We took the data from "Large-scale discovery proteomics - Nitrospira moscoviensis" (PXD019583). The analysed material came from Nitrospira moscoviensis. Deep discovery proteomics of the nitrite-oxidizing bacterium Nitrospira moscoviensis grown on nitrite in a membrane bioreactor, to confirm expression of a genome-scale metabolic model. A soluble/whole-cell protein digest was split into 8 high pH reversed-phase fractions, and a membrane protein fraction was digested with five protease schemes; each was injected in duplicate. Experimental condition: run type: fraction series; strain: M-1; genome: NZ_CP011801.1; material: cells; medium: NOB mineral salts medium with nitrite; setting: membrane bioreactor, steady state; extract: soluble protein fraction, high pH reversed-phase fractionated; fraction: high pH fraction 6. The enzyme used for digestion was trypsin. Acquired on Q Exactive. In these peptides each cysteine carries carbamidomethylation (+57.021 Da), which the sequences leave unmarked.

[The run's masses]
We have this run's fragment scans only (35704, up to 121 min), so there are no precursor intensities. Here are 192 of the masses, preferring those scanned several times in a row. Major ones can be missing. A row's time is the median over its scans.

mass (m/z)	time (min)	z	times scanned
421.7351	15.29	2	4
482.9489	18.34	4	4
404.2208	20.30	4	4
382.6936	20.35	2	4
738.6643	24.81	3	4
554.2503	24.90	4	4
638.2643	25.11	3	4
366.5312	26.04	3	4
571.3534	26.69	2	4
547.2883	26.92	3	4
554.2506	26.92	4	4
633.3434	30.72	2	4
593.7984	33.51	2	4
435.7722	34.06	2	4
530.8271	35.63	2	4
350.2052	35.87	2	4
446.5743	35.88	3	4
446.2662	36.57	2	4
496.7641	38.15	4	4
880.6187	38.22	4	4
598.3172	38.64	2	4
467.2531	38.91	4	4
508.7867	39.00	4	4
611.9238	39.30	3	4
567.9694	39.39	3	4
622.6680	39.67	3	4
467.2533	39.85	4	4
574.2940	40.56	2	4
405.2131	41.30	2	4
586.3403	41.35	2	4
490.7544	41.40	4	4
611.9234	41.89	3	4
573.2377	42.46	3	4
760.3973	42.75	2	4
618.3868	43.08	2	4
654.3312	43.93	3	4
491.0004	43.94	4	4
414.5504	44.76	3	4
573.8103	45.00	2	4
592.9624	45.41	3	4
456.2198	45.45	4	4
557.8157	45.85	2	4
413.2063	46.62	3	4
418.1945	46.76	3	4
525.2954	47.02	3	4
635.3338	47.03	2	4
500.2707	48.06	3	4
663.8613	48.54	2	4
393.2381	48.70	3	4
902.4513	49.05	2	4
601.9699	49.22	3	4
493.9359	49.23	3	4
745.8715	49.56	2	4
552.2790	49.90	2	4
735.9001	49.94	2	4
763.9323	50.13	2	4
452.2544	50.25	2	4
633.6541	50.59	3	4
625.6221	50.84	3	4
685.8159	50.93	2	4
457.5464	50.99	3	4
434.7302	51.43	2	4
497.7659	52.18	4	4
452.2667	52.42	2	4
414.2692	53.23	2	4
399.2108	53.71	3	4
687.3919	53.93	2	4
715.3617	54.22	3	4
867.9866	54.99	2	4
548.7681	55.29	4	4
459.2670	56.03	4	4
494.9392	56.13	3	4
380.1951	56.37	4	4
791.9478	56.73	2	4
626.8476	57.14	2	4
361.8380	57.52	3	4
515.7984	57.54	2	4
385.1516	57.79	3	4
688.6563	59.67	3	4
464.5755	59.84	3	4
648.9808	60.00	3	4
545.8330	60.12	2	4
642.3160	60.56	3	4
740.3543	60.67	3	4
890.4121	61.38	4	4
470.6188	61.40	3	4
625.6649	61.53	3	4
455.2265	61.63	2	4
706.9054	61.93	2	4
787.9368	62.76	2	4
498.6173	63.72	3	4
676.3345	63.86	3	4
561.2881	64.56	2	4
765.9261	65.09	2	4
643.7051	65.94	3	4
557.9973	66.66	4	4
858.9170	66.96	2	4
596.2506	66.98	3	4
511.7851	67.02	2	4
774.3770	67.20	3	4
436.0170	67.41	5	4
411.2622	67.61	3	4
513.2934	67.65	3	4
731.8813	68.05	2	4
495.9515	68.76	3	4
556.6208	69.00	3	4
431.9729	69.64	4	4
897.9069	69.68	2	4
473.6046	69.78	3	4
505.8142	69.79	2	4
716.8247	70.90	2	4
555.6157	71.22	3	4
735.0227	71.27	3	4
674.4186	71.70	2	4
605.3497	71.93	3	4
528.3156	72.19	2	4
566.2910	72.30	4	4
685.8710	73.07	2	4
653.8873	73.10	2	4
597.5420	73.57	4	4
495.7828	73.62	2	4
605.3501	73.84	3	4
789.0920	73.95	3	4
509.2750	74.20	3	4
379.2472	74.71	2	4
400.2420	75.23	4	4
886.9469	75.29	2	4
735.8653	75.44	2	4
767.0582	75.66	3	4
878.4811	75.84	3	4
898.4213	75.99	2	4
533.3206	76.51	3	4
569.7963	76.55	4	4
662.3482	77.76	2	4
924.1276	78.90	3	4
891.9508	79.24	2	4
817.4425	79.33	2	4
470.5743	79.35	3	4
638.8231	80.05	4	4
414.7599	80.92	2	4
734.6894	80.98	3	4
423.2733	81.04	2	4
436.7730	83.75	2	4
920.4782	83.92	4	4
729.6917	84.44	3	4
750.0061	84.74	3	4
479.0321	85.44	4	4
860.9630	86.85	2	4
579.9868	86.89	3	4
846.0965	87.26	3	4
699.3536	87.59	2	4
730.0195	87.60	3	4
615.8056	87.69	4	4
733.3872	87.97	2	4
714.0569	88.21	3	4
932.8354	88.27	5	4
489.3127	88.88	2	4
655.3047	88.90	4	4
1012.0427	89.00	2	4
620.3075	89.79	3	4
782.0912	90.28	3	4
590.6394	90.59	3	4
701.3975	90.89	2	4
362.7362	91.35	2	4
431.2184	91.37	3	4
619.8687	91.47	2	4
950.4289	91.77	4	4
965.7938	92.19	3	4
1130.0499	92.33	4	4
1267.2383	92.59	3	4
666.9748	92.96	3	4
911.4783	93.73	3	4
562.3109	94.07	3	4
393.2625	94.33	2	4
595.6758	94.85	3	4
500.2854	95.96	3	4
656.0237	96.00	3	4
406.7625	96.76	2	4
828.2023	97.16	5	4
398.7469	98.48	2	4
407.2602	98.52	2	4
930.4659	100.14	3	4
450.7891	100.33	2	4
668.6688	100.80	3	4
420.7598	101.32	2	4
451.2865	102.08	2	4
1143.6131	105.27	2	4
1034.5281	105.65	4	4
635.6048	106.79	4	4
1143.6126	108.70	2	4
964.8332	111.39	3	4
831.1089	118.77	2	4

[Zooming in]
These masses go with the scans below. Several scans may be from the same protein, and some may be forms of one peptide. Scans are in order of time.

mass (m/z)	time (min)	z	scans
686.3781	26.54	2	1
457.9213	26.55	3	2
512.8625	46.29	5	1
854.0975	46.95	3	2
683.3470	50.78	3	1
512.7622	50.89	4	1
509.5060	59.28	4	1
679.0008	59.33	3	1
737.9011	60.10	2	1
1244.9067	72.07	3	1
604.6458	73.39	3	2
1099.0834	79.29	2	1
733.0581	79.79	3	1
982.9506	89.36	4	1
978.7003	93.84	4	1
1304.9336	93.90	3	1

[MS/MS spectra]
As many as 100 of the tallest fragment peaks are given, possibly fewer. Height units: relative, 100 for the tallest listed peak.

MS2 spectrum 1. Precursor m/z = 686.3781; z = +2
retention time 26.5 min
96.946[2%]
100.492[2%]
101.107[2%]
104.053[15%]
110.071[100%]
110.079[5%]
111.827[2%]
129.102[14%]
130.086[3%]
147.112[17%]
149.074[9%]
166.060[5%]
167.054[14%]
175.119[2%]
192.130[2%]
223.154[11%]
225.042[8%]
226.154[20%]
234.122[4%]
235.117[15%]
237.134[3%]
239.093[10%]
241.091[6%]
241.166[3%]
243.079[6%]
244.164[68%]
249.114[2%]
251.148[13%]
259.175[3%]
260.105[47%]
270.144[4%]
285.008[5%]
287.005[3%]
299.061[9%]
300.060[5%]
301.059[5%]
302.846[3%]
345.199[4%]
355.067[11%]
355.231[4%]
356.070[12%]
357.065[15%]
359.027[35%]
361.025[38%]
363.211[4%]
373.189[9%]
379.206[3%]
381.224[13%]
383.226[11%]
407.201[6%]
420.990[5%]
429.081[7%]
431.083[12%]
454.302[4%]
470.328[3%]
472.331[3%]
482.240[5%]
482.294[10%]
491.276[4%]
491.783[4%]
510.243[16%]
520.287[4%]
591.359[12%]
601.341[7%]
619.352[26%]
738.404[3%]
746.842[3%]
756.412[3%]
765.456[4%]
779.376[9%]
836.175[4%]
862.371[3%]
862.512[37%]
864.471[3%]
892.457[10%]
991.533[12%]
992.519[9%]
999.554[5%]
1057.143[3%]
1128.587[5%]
Hits:
1) MQIHPTAIVHPK | secure, 99%
Source protein: Acyl-[acyl-carrier-protein]--UDP-N-acetylglucosamine O-acyltransferase (lpxA, A0A0K2GG54)
Peak labels: 147.112 y1, 244.164 y2, 381.224 y3, 765.456 y7, 383.226 y7²⁺, 862.512 y8, 999.554 y9, 260.105 b2, 373.189 b3, 510.243 b4, 779.376 b7, 892.457 b8, 991.533 b9, 1128.587 b10, 129.102 y1-H2O, 130.086 y1-NH3, 226.154 y2-H2O, 363.211 y3-H2O, 491.276 y9-H2O²⁺, 491.783 y9-NH3²⁺, 243.079 b2-NH3, 345.199 a3, 864.471 a8, 223.154 internal-IH-CO, 235.117 internal-HP, 237.134 internal-VH, 251.148 internal-IH, 270.144 internal-PTA, 379.206 internal-QIH, 407.201 internal-HPTA, 482.294 internal-PTAIV, 619.352 internal-PTAIVH, 101.107 imm. K, 104.053 imm. M, 110.071 imm. H

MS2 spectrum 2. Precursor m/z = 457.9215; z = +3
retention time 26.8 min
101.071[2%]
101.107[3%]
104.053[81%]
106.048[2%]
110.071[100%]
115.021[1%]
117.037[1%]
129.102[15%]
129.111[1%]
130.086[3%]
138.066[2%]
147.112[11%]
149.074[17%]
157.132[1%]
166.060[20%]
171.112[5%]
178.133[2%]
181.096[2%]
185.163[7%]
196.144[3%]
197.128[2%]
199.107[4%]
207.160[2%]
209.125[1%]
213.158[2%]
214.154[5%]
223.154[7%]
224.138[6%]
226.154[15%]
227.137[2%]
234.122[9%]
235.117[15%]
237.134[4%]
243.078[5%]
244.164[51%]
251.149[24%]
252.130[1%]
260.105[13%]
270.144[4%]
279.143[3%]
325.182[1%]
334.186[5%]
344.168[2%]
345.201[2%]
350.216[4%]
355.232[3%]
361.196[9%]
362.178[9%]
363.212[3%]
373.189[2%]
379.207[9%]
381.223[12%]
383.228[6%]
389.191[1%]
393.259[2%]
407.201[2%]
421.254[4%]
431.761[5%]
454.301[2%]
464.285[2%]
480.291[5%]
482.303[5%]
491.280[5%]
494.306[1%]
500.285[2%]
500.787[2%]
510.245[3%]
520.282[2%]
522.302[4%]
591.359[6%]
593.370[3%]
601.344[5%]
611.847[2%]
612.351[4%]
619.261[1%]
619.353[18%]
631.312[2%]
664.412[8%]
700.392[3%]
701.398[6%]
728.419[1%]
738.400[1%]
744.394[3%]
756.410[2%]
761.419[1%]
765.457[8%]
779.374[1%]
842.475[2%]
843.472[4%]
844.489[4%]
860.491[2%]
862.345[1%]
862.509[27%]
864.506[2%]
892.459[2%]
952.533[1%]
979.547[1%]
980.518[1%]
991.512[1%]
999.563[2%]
The same neutral mass as scan 1, in a different charge state and at about the same time. Recurring here: scan 1's b8, y1, y2, y3, y7, y7²⁺, y8 and y9.
Hits:
1) MQIHPTAIVHPK | secure, 99%
Source protein: Acyl-[acyl-carrier-protein]--UDP-N-acetylglucosamine O-acyltransferase (lpxA, A0A0K2GG54)
Peak labels: 147.112 y1, 244.164 y2, 381.223 y3, 480.291 y4, 593.370 y5, 664.412 y6, 765.457 y7, 383.228 y7²⁺, 862.509 y8, 431.761 y8²⁺, 999.563 y9, 500.285 y9²⁺, 260.105 b2, 373.189 b3, 510.245 b4, 779.374 b7, 892.459 b8, 129.102 y1-H2O, 130.086 y1-NH3, 226.154 y2-H2O, 227.137 y2-NH3, 363.212 y3-H2O, 844.489 y8-H2O, 491.280 y9-H2O²⁺, 611.847 y11-H2O²⁺, 612.351 y11-NH3²⁺, 243.078 b2-NH3, 171.112 internal-PT-CO, 181.096 internal-PT-H2O, 185.163 internal-IV-CO, 199.107 internal-PT, 213.158 internal-IV, 223.154 internal-IH-CO, 235.117 internal-HP, 237.134 internal-VH, 251.149 internal-IH, 270.144 internal-PTA, 334.186 internal-VHP, 350.216 internal-IVH, 379.207 internal-QIH, 407.201 internal-HPTA, 421.254 internal-AIVH, 619.353 internal-PTAIVH, 101.071 imm. Q, 101.107 imm. K, 104.053 imm. M, 110.071 imm. H

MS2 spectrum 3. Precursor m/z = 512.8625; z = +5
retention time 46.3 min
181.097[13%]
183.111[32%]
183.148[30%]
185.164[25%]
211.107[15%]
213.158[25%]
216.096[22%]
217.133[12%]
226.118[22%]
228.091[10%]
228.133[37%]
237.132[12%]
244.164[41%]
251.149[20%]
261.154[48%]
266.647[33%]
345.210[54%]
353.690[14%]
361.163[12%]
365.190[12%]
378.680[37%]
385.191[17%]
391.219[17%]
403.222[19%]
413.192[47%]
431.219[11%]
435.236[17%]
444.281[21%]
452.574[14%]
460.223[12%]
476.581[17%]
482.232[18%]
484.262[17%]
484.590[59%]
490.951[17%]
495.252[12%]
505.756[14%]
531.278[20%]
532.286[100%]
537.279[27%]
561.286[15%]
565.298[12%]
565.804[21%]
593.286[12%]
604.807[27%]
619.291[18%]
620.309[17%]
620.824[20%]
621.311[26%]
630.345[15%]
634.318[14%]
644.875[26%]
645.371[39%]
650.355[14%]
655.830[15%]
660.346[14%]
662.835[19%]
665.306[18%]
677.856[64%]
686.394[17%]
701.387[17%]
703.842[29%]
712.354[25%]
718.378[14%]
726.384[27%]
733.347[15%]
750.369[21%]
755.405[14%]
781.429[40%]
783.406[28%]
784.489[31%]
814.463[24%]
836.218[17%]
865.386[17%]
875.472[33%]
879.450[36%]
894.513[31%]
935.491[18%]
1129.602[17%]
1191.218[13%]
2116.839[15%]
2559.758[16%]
Hits:
1) NEVHPFASIGGPPQHLGYKGEPTK | probable, 90%
Source protein: Acyl-[acyl-carrier-protein]--UDP-N-acetylglucosamine O-acyltransferase (lpxA, A0A0K2GG54)
Peak labels: 345.210 y3, 531.278 y5, 879.450 y8, 1129.602 y10, 565.298 y10²⁺, 677.856 y12²⁺, 726.384 y13²⁺, 484.590 y13³⁺, 783.406 y15²⁺, 561.286 b16³⁺, 431.219 y8-H2O²⁺, 620.824 y11-NH3²⁺, 865.386 b8-NH3, 216.096 a2, 228.133 internal-IGG

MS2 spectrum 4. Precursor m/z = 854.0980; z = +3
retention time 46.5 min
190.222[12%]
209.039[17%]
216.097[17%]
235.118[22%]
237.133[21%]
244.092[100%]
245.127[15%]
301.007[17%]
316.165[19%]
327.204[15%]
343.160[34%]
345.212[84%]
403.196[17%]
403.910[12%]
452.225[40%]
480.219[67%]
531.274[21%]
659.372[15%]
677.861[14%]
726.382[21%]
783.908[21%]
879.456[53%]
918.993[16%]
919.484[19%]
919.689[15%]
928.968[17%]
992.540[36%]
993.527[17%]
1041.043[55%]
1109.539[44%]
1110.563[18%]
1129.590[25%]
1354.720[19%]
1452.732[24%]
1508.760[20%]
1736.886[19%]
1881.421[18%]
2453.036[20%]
Same neutral mass as scan 3, at another charge and at about the same time. Shared peaks include that scan's y3, y5, y8, y10, y12²⁺ and y13²⁺.
Hits:
1) NEVHPFASIGGPPQHLGYKGEPTK | secure, 99%
Source protein: Acyl-[acyl-carrier-protein]--UDP-N-acetylglucosamine O-acyltransferase (lpxA, A0A0K2GG54)
Peak labels: 345.212 y3, 531.274 y5, 659.372 y6, 879.456 y8, 992.540 y9, 1129.590 y10, 1354.720 y12, 677.861 y12²⁺, 726.382 y13²⁺, 1508.760 y14, 918.993 y18²⁺, 1041.043 y20²⁺, 244.092 b2, 343.160 b3, 480.219 b4, 1109.539 b11, 327.204 y3-H2O, 216.097 a2, 452.225 a4, 235.118 internal-HP, 237.133 internal-VH, 245.127 internal-PF, 316.165 internal-PFA, 403.196 internal-PFAS

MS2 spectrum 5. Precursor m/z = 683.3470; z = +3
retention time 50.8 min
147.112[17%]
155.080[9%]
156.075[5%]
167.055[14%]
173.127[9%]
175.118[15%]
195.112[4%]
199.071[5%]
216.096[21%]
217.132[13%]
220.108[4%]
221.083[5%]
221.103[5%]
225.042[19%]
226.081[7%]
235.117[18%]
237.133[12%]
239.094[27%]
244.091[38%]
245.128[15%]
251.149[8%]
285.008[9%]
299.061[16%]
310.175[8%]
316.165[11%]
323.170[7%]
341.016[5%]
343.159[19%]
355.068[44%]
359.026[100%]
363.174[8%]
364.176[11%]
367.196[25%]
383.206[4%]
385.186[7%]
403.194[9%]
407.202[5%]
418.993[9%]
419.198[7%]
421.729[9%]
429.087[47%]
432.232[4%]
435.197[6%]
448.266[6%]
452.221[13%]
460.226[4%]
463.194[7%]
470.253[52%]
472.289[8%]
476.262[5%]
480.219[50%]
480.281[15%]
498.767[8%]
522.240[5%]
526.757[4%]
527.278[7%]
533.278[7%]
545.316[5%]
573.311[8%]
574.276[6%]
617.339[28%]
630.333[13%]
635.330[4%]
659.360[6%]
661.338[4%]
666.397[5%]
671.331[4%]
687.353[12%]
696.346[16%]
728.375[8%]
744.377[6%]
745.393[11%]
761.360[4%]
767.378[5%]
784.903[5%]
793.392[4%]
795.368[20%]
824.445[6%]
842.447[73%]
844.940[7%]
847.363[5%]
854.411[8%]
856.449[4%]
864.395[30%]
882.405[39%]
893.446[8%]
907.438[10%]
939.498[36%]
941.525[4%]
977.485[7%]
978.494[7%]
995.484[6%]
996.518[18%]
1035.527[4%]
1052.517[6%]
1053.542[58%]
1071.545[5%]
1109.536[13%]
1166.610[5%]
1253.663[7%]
Compared with scan 4, the neutral mass is about 512.25 Da lighter. Recurring here: that scan's b2, b3, b4 and b11. Shifted by that mass, divided by the ion's charge: scan 4's y8 to 367.196 (y3 here), y9 to 480.281 (y4 here), y10 to 617.339 (y5 here), y12²⁺ to 421.729 (y7²⁺ here), y13²⁺ to 470.253 (y8²⁺ here).
Hits:
1) NEVHPFASIGGPPQHLGYK | secure, 99%
Source protein: Acyl-[acyl-carrier-protein]--UDP-N-acetylglucosamine O-acyltransferase (lpxA, A0A0K2GG54)
Peak labels: 147.112 y1, 310.175 y2, 367.196 y3, 480.281 y4, 617.339 y5, 745.393 y6, 842.447 y7, 421.729 y7²⁺, 939.498 y8, 470.253 y8²⁺, 996.518 y9, 498.767 y9²⁺, 1053.542 y10, 527.278 y10²⁺, 1166.610 y11, 1253.663 y12, 784.903 y15²⁺, 244.091 b2, 343.159 b3, 480.219 b4, 795.368 b7, 882.405 b8, 995.484 b9, 1052.517 b10, 526.757 b10²⁺, 1109.536 b11, 728.375 y6-NH3, 844.940 y16-NH3²⁺, 226.081 b2-H2O, 463.194 b4-NH3, 864.395 b8-H2O, 977.485 b9-H2O, 216.096 a2, 452.221 a4, 767.378 a7, 854.411 a8, 155.080 internal-GP, 195.112 internal-PP, 217.132 internal-PF-CO, 235.117 internal-HP, 237.133 internal-VH, 245.128 internal-PF, 251.149 internal-HL, 316.165 internal-PFA, 323.170 internal-PPQ, 363.174 internal-PQH, 403.194 internal-PFAS, 460.226 internal-PPQH, 476.262 internal-PQHL, 533.278 internal-PQHLG, 573.311 internal-PPQHL, 630.333 internal-PPQHLG, 696.346 internal-PQHLGY, 978.494 b9-H2O isotope

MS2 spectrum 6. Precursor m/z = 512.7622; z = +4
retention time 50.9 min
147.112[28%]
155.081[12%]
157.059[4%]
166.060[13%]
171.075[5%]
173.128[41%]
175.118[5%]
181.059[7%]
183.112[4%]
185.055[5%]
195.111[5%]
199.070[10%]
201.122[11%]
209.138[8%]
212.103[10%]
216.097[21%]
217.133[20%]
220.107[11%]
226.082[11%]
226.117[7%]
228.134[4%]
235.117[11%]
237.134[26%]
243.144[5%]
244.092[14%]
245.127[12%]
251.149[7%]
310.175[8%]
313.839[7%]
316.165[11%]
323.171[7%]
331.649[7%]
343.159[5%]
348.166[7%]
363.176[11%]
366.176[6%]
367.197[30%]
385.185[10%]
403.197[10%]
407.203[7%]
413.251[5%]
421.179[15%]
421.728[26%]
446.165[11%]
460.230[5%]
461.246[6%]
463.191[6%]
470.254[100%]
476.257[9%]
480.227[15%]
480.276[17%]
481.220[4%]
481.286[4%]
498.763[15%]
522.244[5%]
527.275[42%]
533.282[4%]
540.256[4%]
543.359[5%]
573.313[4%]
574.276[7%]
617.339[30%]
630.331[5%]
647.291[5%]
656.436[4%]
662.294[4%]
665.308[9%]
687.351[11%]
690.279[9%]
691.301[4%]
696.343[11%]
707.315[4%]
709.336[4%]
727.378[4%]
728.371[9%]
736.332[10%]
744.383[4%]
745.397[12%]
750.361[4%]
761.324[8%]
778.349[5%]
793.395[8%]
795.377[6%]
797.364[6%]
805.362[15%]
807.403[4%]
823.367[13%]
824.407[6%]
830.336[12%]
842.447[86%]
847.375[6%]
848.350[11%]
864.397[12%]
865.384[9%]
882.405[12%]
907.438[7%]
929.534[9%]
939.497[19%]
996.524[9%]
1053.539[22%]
Same neutral mass as scan 5, at another charge and at about the same time. Shared peaks include scan 5's y7, y7²⁺, y8, y8²⁺, y9, y9²⁺, y10 and y10²⁺.
Hits:
1) NEVHPFASIGGPPQHLGYK | secure, 99%
Source protein: Acyl-[acyl-carrier-protein]--UDP-N-acetylglucosamine O-acyltransferase (lpxA, A0A0K2GG54)
Peak labels: 147.112 y1, 310.175 y2, 367.197 y3, 480.276 y4, 617.339 y5, 745.397 y6, 842.447 y7, 421.728 y7²⁺, 939.497 y8, 470.254 y8²⁺, 313.839 y8³⁺, 996.524 y9, 498.763 y9²⁺, 1053.539 y10, 527.275 y10²⁺, 244.092 b2, 343.159 b3, 795.377 b7, 882.405 b8, 728.371 y6-NH3, 727.378 y14-H2O²⁺, 226.082 b2-H2O, 463.191 b4-NH3, 707.315 b6-NH3, 778.349 b7-NH3, 864.397 b8-H2O, 865.384 b8-NH3, 216.097 a2, 155.081 internal-GP, 173.128 internal-SI-CO, 183.112 internal-SI-H2O, 195.111 internal-PP, 201.122 internal-SI, 209.138 internal-VH-CO, 212.103 internal-GGP, 217.133 internal-PF-CO, 226.117 internal-PQ, 228.134 internal-IGG, 235.117 internal-HP, 237.134 internal-VH, 245.127 internal-PF, 251.149 internal-HL, 316.165 internal-PFA, 323.171 internal-PPQ, 348.166 internal-EVH-H2O, 363.176 internal-PQH, 366.176 internal-EVH, 403.197 internal-PFAS, 460.230 internal-PPQH, 476.257 internal-PQHL, 533.282 internal-PQHLG, 573.313 internal-PPQHL, 630.331 internal-PPQHLG, 696.343 internal-PQHLGY

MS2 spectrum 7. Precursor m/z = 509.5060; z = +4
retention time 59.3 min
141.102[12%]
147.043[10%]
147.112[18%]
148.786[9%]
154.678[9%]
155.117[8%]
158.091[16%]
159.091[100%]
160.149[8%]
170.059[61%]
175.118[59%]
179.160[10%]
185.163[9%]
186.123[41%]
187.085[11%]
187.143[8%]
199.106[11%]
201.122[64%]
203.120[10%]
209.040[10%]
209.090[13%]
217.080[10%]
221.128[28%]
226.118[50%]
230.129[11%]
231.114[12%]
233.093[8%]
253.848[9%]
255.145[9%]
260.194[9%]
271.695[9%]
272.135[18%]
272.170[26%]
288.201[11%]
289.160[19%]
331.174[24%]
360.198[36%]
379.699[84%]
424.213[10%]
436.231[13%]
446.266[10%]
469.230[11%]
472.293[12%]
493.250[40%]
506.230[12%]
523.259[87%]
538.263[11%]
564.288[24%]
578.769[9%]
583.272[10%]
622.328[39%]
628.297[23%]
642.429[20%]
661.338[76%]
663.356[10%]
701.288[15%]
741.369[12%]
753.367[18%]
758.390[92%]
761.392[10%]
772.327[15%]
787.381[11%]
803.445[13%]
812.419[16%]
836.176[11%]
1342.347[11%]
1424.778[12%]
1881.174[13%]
Hits:
1) WTFDKDEINKPPAGFGGR | probable, 90%
Source protein: 3-keto-disaccharide hydrolase domain-containing protein (NITMOv2_3573, A0A0K2GG87)
Peak labels: 175.118 y1, 289.160 y3, 436.231 y4, 493.250 y5, 564.288 y6, 661.338 y7, 331.174 y7²⁺, 758.390 y8, 379.699 y8²⁺, 158.091 y1-NH3, 272.135 y3-NH3, 741.369 y8-NH3, 226.118 internal-PAG, 159.091 imm. W
Likely also present: M(+15.99)KDYFAMVYANR (3+, m/z 508.90): 360.198 y3, 523.259 y4, 622.328 y5, 701.288 b5, 753.367 y6, 772.327 b6

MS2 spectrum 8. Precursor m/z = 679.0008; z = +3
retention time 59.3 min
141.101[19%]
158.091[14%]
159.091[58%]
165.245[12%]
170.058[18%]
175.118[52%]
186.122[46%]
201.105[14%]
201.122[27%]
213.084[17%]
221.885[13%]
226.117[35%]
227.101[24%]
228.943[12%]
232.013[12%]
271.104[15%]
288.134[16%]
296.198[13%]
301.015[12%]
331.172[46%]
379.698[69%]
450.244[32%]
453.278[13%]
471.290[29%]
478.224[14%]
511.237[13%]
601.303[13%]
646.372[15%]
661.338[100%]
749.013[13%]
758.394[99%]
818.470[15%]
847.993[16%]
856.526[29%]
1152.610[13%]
The same neutral mass as scan 7, in a different charge state and at about the same time. Recurring here: that scan's y1, y7, y7²⁺, y8 and y8²⁺.
Hits:
1) WTFDKDEINKPPAGFGGR | uncertain, 60%
Source protein: 3-keto-disaccharide hydrolase domain-containing protein (NITMOv2_3573, A0A0K2GG87), if the peptide is right
Peak labels: 175.118 y1, 661.338 y7, 331.172 y7²⁺, 758.394 y8, 379.698 y8²⁺, 288.134 b2, 158.091 y1-NH3, 226.117 internal-PAG, 453.278 internal-INKP, 159.091 imm. W

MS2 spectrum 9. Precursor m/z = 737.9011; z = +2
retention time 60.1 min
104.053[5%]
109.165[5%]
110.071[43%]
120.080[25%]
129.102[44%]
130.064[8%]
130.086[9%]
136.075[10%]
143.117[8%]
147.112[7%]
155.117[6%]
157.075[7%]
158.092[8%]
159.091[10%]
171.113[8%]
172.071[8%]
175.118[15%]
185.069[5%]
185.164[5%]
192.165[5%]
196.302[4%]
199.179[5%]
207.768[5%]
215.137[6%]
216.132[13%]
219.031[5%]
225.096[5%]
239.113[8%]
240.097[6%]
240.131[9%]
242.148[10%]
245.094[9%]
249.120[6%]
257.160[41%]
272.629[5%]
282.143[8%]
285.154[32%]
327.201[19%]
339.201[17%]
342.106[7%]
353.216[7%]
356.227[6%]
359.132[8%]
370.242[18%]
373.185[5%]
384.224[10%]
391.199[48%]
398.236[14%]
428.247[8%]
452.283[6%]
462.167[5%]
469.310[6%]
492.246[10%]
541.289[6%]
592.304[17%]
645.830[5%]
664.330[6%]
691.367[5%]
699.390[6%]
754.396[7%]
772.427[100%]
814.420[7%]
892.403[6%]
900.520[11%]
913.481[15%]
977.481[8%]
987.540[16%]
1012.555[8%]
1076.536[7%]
Hits:
1) GGGLLVVDVTATPM(+15.99)K as its M+1 isotope | secure, 98%
Source protein: YncE family protein (NITMOv2_4499, A0A0K2GIT7)
Peak labels: 147.112 y1, 391.199 y3, 492.246 y4, 664.330 y6, 172.071 b3, 285.154 b4, 398.236 b5, 129.102 y1-H2O, 130.086 y1-NH3, 327.201 y3-CH4SO, 428.247 y4-CH4SO, 814.420 y8-CH4SO, 1012.555 y10-CH4SO, 257.160 a4, 370.242 a5, 104.053 imm. M

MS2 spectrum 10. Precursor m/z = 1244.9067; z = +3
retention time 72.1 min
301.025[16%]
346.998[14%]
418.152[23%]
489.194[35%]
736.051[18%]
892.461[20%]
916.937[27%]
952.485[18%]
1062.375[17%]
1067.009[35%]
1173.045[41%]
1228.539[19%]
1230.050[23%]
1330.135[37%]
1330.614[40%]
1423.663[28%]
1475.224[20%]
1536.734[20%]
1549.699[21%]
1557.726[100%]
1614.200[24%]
Hits:
1) SSDQAQPATWSVQPDETAPSRPNVLAVASSCTGCR as its M+2 isotope | uncertain, 60%
Source protein: 3-keto-disaccharide hydrolase domain-containing protein (NITMOv2_3573, A0A0K2GG87), if the peptide is right
Peak labels: 1067.009 y20²⁺, 1173.045 y22²⁺, 1330.135 y25²⁺, 1557.726 y29²⁺, 418.152 b4, 489.194 b5

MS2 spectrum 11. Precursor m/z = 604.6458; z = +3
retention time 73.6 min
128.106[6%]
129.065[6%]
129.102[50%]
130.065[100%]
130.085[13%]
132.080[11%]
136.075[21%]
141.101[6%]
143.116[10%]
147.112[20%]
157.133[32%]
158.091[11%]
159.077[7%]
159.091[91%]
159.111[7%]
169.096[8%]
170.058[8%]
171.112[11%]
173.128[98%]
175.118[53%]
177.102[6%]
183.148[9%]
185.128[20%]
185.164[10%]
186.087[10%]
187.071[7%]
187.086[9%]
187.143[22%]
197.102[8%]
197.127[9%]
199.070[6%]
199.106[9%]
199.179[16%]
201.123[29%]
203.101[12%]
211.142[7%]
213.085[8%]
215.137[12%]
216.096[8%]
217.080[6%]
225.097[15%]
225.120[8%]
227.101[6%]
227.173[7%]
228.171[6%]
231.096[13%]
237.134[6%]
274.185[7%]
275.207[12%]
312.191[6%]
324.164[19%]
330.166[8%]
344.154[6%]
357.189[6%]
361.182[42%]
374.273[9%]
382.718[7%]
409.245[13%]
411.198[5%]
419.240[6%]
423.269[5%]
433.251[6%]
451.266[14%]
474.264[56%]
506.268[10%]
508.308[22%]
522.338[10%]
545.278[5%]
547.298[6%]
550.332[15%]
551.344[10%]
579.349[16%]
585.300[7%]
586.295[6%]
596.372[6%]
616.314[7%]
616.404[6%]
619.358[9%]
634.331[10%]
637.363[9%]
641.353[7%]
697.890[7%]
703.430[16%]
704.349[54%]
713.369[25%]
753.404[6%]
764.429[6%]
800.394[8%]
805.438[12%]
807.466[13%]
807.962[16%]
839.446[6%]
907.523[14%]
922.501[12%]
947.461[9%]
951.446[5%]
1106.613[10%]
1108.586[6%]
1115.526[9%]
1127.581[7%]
Hits:
1) LLSHVSIDGWTELGER | secure, 99%
Source protein: Acyl-[acyl-carrier-protein]--UDP-N-acetylglucosamine O-acyltransferase (lpxA, A0A0K2GG54)
Peak labels: 175.118 y1, 361.182 y3, 474.264 y4, 704.349 y6, 947.461 y8, 227.173 b2, 451.266 b4, 550.332 b5, 637.363 b6, 433.251 b8²⁺, 922.501 b9, 1108.586 b10, 158.091 y1-NH3, 344.154 y3-NH3, 585.300 y5-H2O, 586.295 y5-NH3, 619.358 b6-H2O, 199.179 a2, 423.269 a4, 522.338 a5, 324.164 internal-SHV, 411.198 internal-SHVS, 159.091 imm. W

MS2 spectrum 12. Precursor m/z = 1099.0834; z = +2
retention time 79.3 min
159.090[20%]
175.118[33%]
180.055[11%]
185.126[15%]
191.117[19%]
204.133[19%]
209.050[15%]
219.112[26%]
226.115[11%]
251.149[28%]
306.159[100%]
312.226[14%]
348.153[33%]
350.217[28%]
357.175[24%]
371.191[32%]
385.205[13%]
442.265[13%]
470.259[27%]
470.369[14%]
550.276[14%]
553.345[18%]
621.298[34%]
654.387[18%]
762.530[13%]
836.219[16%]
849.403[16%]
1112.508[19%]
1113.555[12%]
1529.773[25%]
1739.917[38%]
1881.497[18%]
Hits:
1) LAADVVVGPYCVIGEHVTIGK | probable, 90%
Source protein: Acyl-[acyl-carrier-protein]--UDP-N-acetylglucosamine O-acyltransferase (lpxA, A0A0K2GG54)
Peak labels: 204.133 y2, 654.387 y6, 1529.773 y14, 185.126 b2, 371.191 b4, 470.259 b5, 442.265 a5

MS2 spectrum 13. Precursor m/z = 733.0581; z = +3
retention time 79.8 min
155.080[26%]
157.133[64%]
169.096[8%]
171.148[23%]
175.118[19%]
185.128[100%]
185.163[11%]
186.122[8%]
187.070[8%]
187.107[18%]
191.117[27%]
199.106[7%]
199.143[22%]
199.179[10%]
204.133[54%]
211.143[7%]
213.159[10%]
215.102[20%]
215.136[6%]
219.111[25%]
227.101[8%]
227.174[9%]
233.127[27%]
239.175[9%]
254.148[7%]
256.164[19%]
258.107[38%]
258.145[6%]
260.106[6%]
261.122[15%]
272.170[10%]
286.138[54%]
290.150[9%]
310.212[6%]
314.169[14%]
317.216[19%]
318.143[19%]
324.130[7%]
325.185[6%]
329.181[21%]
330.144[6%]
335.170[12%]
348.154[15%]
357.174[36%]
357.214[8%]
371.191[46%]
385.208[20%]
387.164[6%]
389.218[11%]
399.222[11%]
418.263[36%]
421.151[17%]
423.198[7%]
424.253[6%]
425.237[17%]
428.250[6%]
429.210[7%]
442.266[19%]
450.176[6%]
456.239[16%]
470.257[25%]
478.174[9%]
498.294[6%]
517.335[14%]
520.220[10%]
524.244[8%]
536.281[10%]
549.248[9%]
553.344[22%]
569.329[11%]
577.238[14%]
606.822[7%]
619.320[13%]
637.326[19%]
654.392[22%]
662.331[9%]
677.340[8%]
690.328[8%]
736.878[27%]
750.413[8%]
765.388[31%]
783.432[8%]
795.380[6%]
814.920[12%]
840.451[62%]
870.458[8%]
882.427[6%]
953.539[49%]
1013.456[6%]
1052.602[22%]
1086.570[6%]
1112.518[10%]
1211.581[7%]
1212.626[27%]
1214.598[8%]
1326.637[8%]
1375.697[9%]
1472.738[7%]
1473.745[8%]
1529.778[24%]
Same neutral mass as scan 12, at another charge and at about the same time. Recurring here: scan 12's b2, b4, b5, y2, y6 and y14.
Hits:
1) LAADVVVGPYCVIGEHVTIGK | secure, 99%
Source protein: Acyl-[acyl-carrier-protein]--UDP-N-acetylglucosamine O-acyltransferase (lpxA, A0A0K2GG54)
Peak labels: 204.133 y2, 317.216 y3, 418.263 y4, 517.335 y5, 654.392 y6, 783.432 y7, 840.451 y8, 953.539 y9, 1052.602 y10, 1212.626 y11, 606.822 y11²⁺, 1375.697 y12, 1472.738 y13, 736.878 y13²⁺, 1529.778 y14, 765.388 y14²⁺, 814.920 y15²⁺, 185.128 b2, 256.164 b3, 371.191 b4, 470.257 b5, 569.329 b6, 186.122 y2-H2O, 187.107 y2-NH3, 157.133 a2, 442.266 a5, 155.080 internal-GP, 171.148 internal-VV-CO, 185.163 internal-VI-CO, 187.070 internal-AD, 199.143 internal-VV, 213.159 internal-VI, 215.102 internal-DV, 215.136 internal-TI, 233.127 internal-PY-CO, 254.148 internal-VGP, 258.107 internal-AAD, 260.106 internal-CV, 261.122 internal-PY, 286.138 internal-ADV, 314.169 internal-DVV, 318.143 internal-GPY, 324.130 internal-GEH, 357.174 internal-AADV, 385.208 internal-ADVV, 399.222 internal-VIGE, 421.151 internal-PYC, 423.198 internal-GEHV, 478.174 internal-GPYC, 520.220 internal-PYCV, 690.328 internal-PYCVIG, 1473.745 y13 isotope

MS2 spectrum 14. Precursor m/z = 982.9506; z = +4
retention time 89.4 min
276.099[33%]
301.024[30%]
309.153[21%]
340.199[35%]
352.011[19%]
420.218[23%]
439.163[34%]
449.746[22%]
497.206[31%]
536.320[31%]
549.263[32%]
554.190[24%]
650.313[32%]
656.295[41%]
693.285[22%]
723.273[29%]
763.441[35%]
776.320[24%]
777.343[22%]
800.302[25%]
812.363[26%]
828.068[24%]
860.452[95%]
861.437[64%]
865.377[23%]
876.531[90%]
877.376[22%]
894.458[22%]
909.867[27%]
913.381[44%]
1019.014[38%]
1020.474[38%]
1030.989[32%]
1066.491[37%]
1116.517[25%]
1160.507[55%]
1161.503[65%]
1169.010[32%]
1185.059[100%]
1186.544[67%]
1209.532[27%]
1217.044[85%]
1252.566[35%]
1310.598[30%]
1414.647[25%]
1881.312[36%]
Hits:
1) FSFDPEKDVMNLAPM(+15.99)ESGERPDTSPICPITEASSR as its M+2 isotope | probable, 85%
Source protein: YncE family protein (NITMOv2_4499, A0A0K2GIT7)
Peak labels: 420.218 y4, 549.263 y5, 650.313 y6, 860.452 y8, 1020.474 y9, 1217.044 y22²⁺, 1252.566 y23²⁺, 497.206 b4, 1310.598 b11, 1116.517 y10-NH3, 1185.059 y22-CH4SO²⁺

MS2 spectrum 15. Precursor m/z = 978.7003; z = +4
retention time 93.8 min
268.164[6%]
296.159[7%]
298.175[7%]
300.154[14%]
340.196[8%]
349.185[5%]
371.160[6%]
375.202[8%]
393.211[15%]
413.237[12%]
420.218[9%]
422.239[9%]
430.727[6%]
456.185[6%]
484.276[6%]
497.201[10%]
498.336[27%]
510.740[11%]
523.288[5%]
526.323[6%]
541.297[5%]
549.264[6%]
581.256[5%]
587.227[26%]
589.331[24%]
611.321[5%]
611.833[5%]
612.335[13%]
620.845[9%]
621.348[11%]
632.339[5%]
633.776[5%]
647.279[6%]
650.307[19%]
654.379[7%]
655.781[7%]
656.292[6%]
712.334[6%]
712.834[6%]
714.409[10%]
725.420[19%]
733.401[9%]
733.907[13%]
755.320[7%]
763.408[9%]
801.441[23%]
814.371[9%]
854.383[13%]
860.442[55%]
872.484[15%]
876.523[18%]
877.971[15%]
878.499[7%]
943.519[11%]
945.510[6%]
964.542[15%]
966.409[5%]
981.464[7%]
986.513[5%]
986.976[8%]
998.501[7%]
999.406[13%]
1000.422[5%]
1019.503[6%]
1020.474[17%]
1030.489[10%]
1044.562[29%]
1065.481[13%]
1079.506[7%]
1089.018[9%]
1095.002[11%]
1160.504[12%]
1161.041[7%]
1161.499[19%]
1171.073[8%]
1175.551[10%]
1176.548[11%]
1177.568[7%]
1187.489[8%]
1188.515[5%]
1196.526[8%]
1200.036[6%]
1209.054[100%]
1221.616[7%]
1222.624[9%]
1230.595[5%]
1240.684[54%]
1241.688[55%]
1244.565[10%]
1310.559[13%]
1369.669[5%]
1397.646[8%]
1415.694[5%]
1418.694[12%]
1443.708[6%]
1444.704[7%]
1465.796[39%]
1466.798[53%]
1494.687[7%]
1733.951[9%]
Hits:
1) FSFDPEKDVMNLAPMESGERPDTSPICPITEASSR as its M+1 isotope | secure, 99%
Source protein: YncE family protein (NITMOv2_4499, A0A0K2GIT7)
Peak labels: 349.185 y3, 420.218 y4, 549.264 y5, 650.307 y6, 763.408 y7, 860.442 y8, 430.727 y8²⁺, 1020.474 y9, 510.740 y9²⁺, 1230.595 y11, 1418.694 y13, 986.976 y18²⁺, 1030.489 y19²⁺, 1095.002 y20²⁺, 1209.054 y22²⁺, 1244.565 y23²⁺, 497.201 b4, 966.409 b8, 1065.481 b9, 1196.526 b10, 1310.559 b11, 655.781 b11²⁺, 712.334 b12²⁺, 1494.687 b13, 1200.036 y22-H2O²⁺, 647.279 b11-NH3²⁺, 298.175 internal-SPI, 712.834 b12²⁺ isotope

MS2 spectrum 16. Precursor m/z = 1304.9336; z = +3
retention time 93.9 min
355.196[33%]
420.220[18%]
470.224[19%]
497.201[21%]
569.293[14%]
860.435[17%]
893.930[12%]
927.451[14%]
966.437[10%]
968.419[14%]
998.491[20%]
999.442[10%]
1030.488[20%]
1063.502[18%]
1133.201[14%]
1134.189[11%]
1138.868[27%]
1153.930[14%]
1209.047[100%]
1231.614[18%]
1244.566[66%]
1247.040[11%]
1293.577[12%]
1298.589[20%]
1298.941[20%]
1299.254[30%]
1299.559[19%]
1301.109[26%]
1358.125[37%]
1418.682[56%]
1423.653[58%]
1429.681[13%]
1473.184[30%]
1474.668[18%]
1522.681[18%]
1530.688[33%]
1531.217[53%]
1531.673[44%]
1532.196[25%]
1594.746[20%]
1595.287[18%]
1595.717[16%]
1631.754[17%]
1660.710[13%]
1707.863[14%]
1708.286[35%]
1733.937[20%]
Hits:
1) FSFDPEKDVMNLAPMESGERPDTSPICPITEASSR as its M+2 isotope | probable, 90%
Source protein: YncE family protein (NITMOv2_4499, A0A0K2GIT7)
Peak labels: 420.220 y4, 860.435 y8, 1418.682 y13, 893.930 y16²⁺, 1030.488 y19²⁺, 1209.047 y22²⁺, 1244.566 y23²⁺, 1301.109 y24²⁺, 1358.125 y25²⁺, 1473.184 y27²⁺, 1530.688 y28²⁺, 1594.746 y29²⁺, 497.201 b4, 966.437 b8, 1423.653 b12, 1247.040 b22²⁺, 1298.589 precursor-NH3³⁺, 355.196 internal-PEK, 470.224 internal-DPEK, 569.293 internal-PEKDV

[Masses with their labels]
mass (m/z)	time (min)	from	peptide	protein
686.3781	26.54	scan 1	MQIHPTAIVHPK	lpxA
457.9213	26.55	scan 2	MQIHPTAIVHPK	lpxA
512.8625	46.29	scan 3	NEVHPFASIGGPPQHLGYKGEPTK	lpxA
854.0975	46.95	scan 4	NEVHPFASIGGPPQHLGYKGEPTK	lpxA
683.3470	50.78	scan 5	NEVHPFASIGGPPQHLGYK	lpxA
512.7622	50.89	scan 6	NEVHPFASIGGPPQHLGYK	lpxA
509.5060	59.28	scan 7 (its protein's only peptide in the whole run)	WTFDKDEINKPPAGFGGR	3-keto-disaccharide hydrolase domain-containing protein (A0A0K2GG87) (rests on one peptide)
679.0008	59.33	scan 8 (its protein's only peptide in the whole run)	WTFDKDEINKPPAGFGGR (uncertain)	3-keto-disaccharide hydrolase domain-containing protein (A0A0K2GG87), if the peptide is right (rests on one peptide)
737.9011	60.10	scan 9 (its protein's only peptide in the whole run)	GGGLLVVDVTATPM(+15.99)K as its M+1 isotope	YncE family protein (A0A0K2GIT7) (rests on one peptide)
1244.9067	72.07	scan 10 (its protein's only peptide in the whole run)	SSDQAQPATWSVQPDETAPSRPNVLAVASSCTGCR as its M+2 isotope (uncertain)	3-keto-disaccharide hydrolase domain-containing protein (A0A0K2GG87), if the peptide is right (rests on one peptide)
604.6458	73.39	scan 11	LLSHVSIDGWTELGER	lpxA
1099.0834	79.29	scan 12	LAADVVVGPYCVIGEHVTIGK	lpxA
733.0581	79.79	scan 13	LAADVVVGPYCVIGEHVTIGK	lpxA
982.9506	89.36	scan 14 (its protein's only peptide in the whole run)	FSFDPEKDVMNLAPM(+15.99)ESGERPDTSPICPITEASSR as its M+2 isotope	YncE family protein (A0A0K2GIT7) (rests on one peptide)
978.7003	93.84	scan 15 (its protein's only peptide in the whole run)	FSFDPEKDVMNLAPMESGERPDTSPICPITEASSR as its M+1 isotope	YncE family protein (A0A0K2GIT7) (rests on one peptide)
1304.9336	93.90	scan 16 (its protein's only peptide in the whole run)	FSFDPEKDVMNLAPMESGERPDTSPICPITEASSR as its M+2 isotope	YncE family protein (A0A0K2GIT7) (rests on one peptide)

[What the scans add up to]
- Scans 1, 2, 3, 4, 5, 6, 11, 12 and 13: 5 peptides of Acyl-[acyl-carrier-protein]--UDP-N-acetylglucosamine O-acyltransferase (lpxA, A0A0K2GG54). These scans cover residues 1-12, 15-35 and 39-78 of its 270 residues.
- Scans 9, 14, 15 and 16: 2 peptides of YncE family protein (NITMOv2_4499, A0A0K2GIT7). These scans cover residues 164-198 and 206-220 of its 412 residues.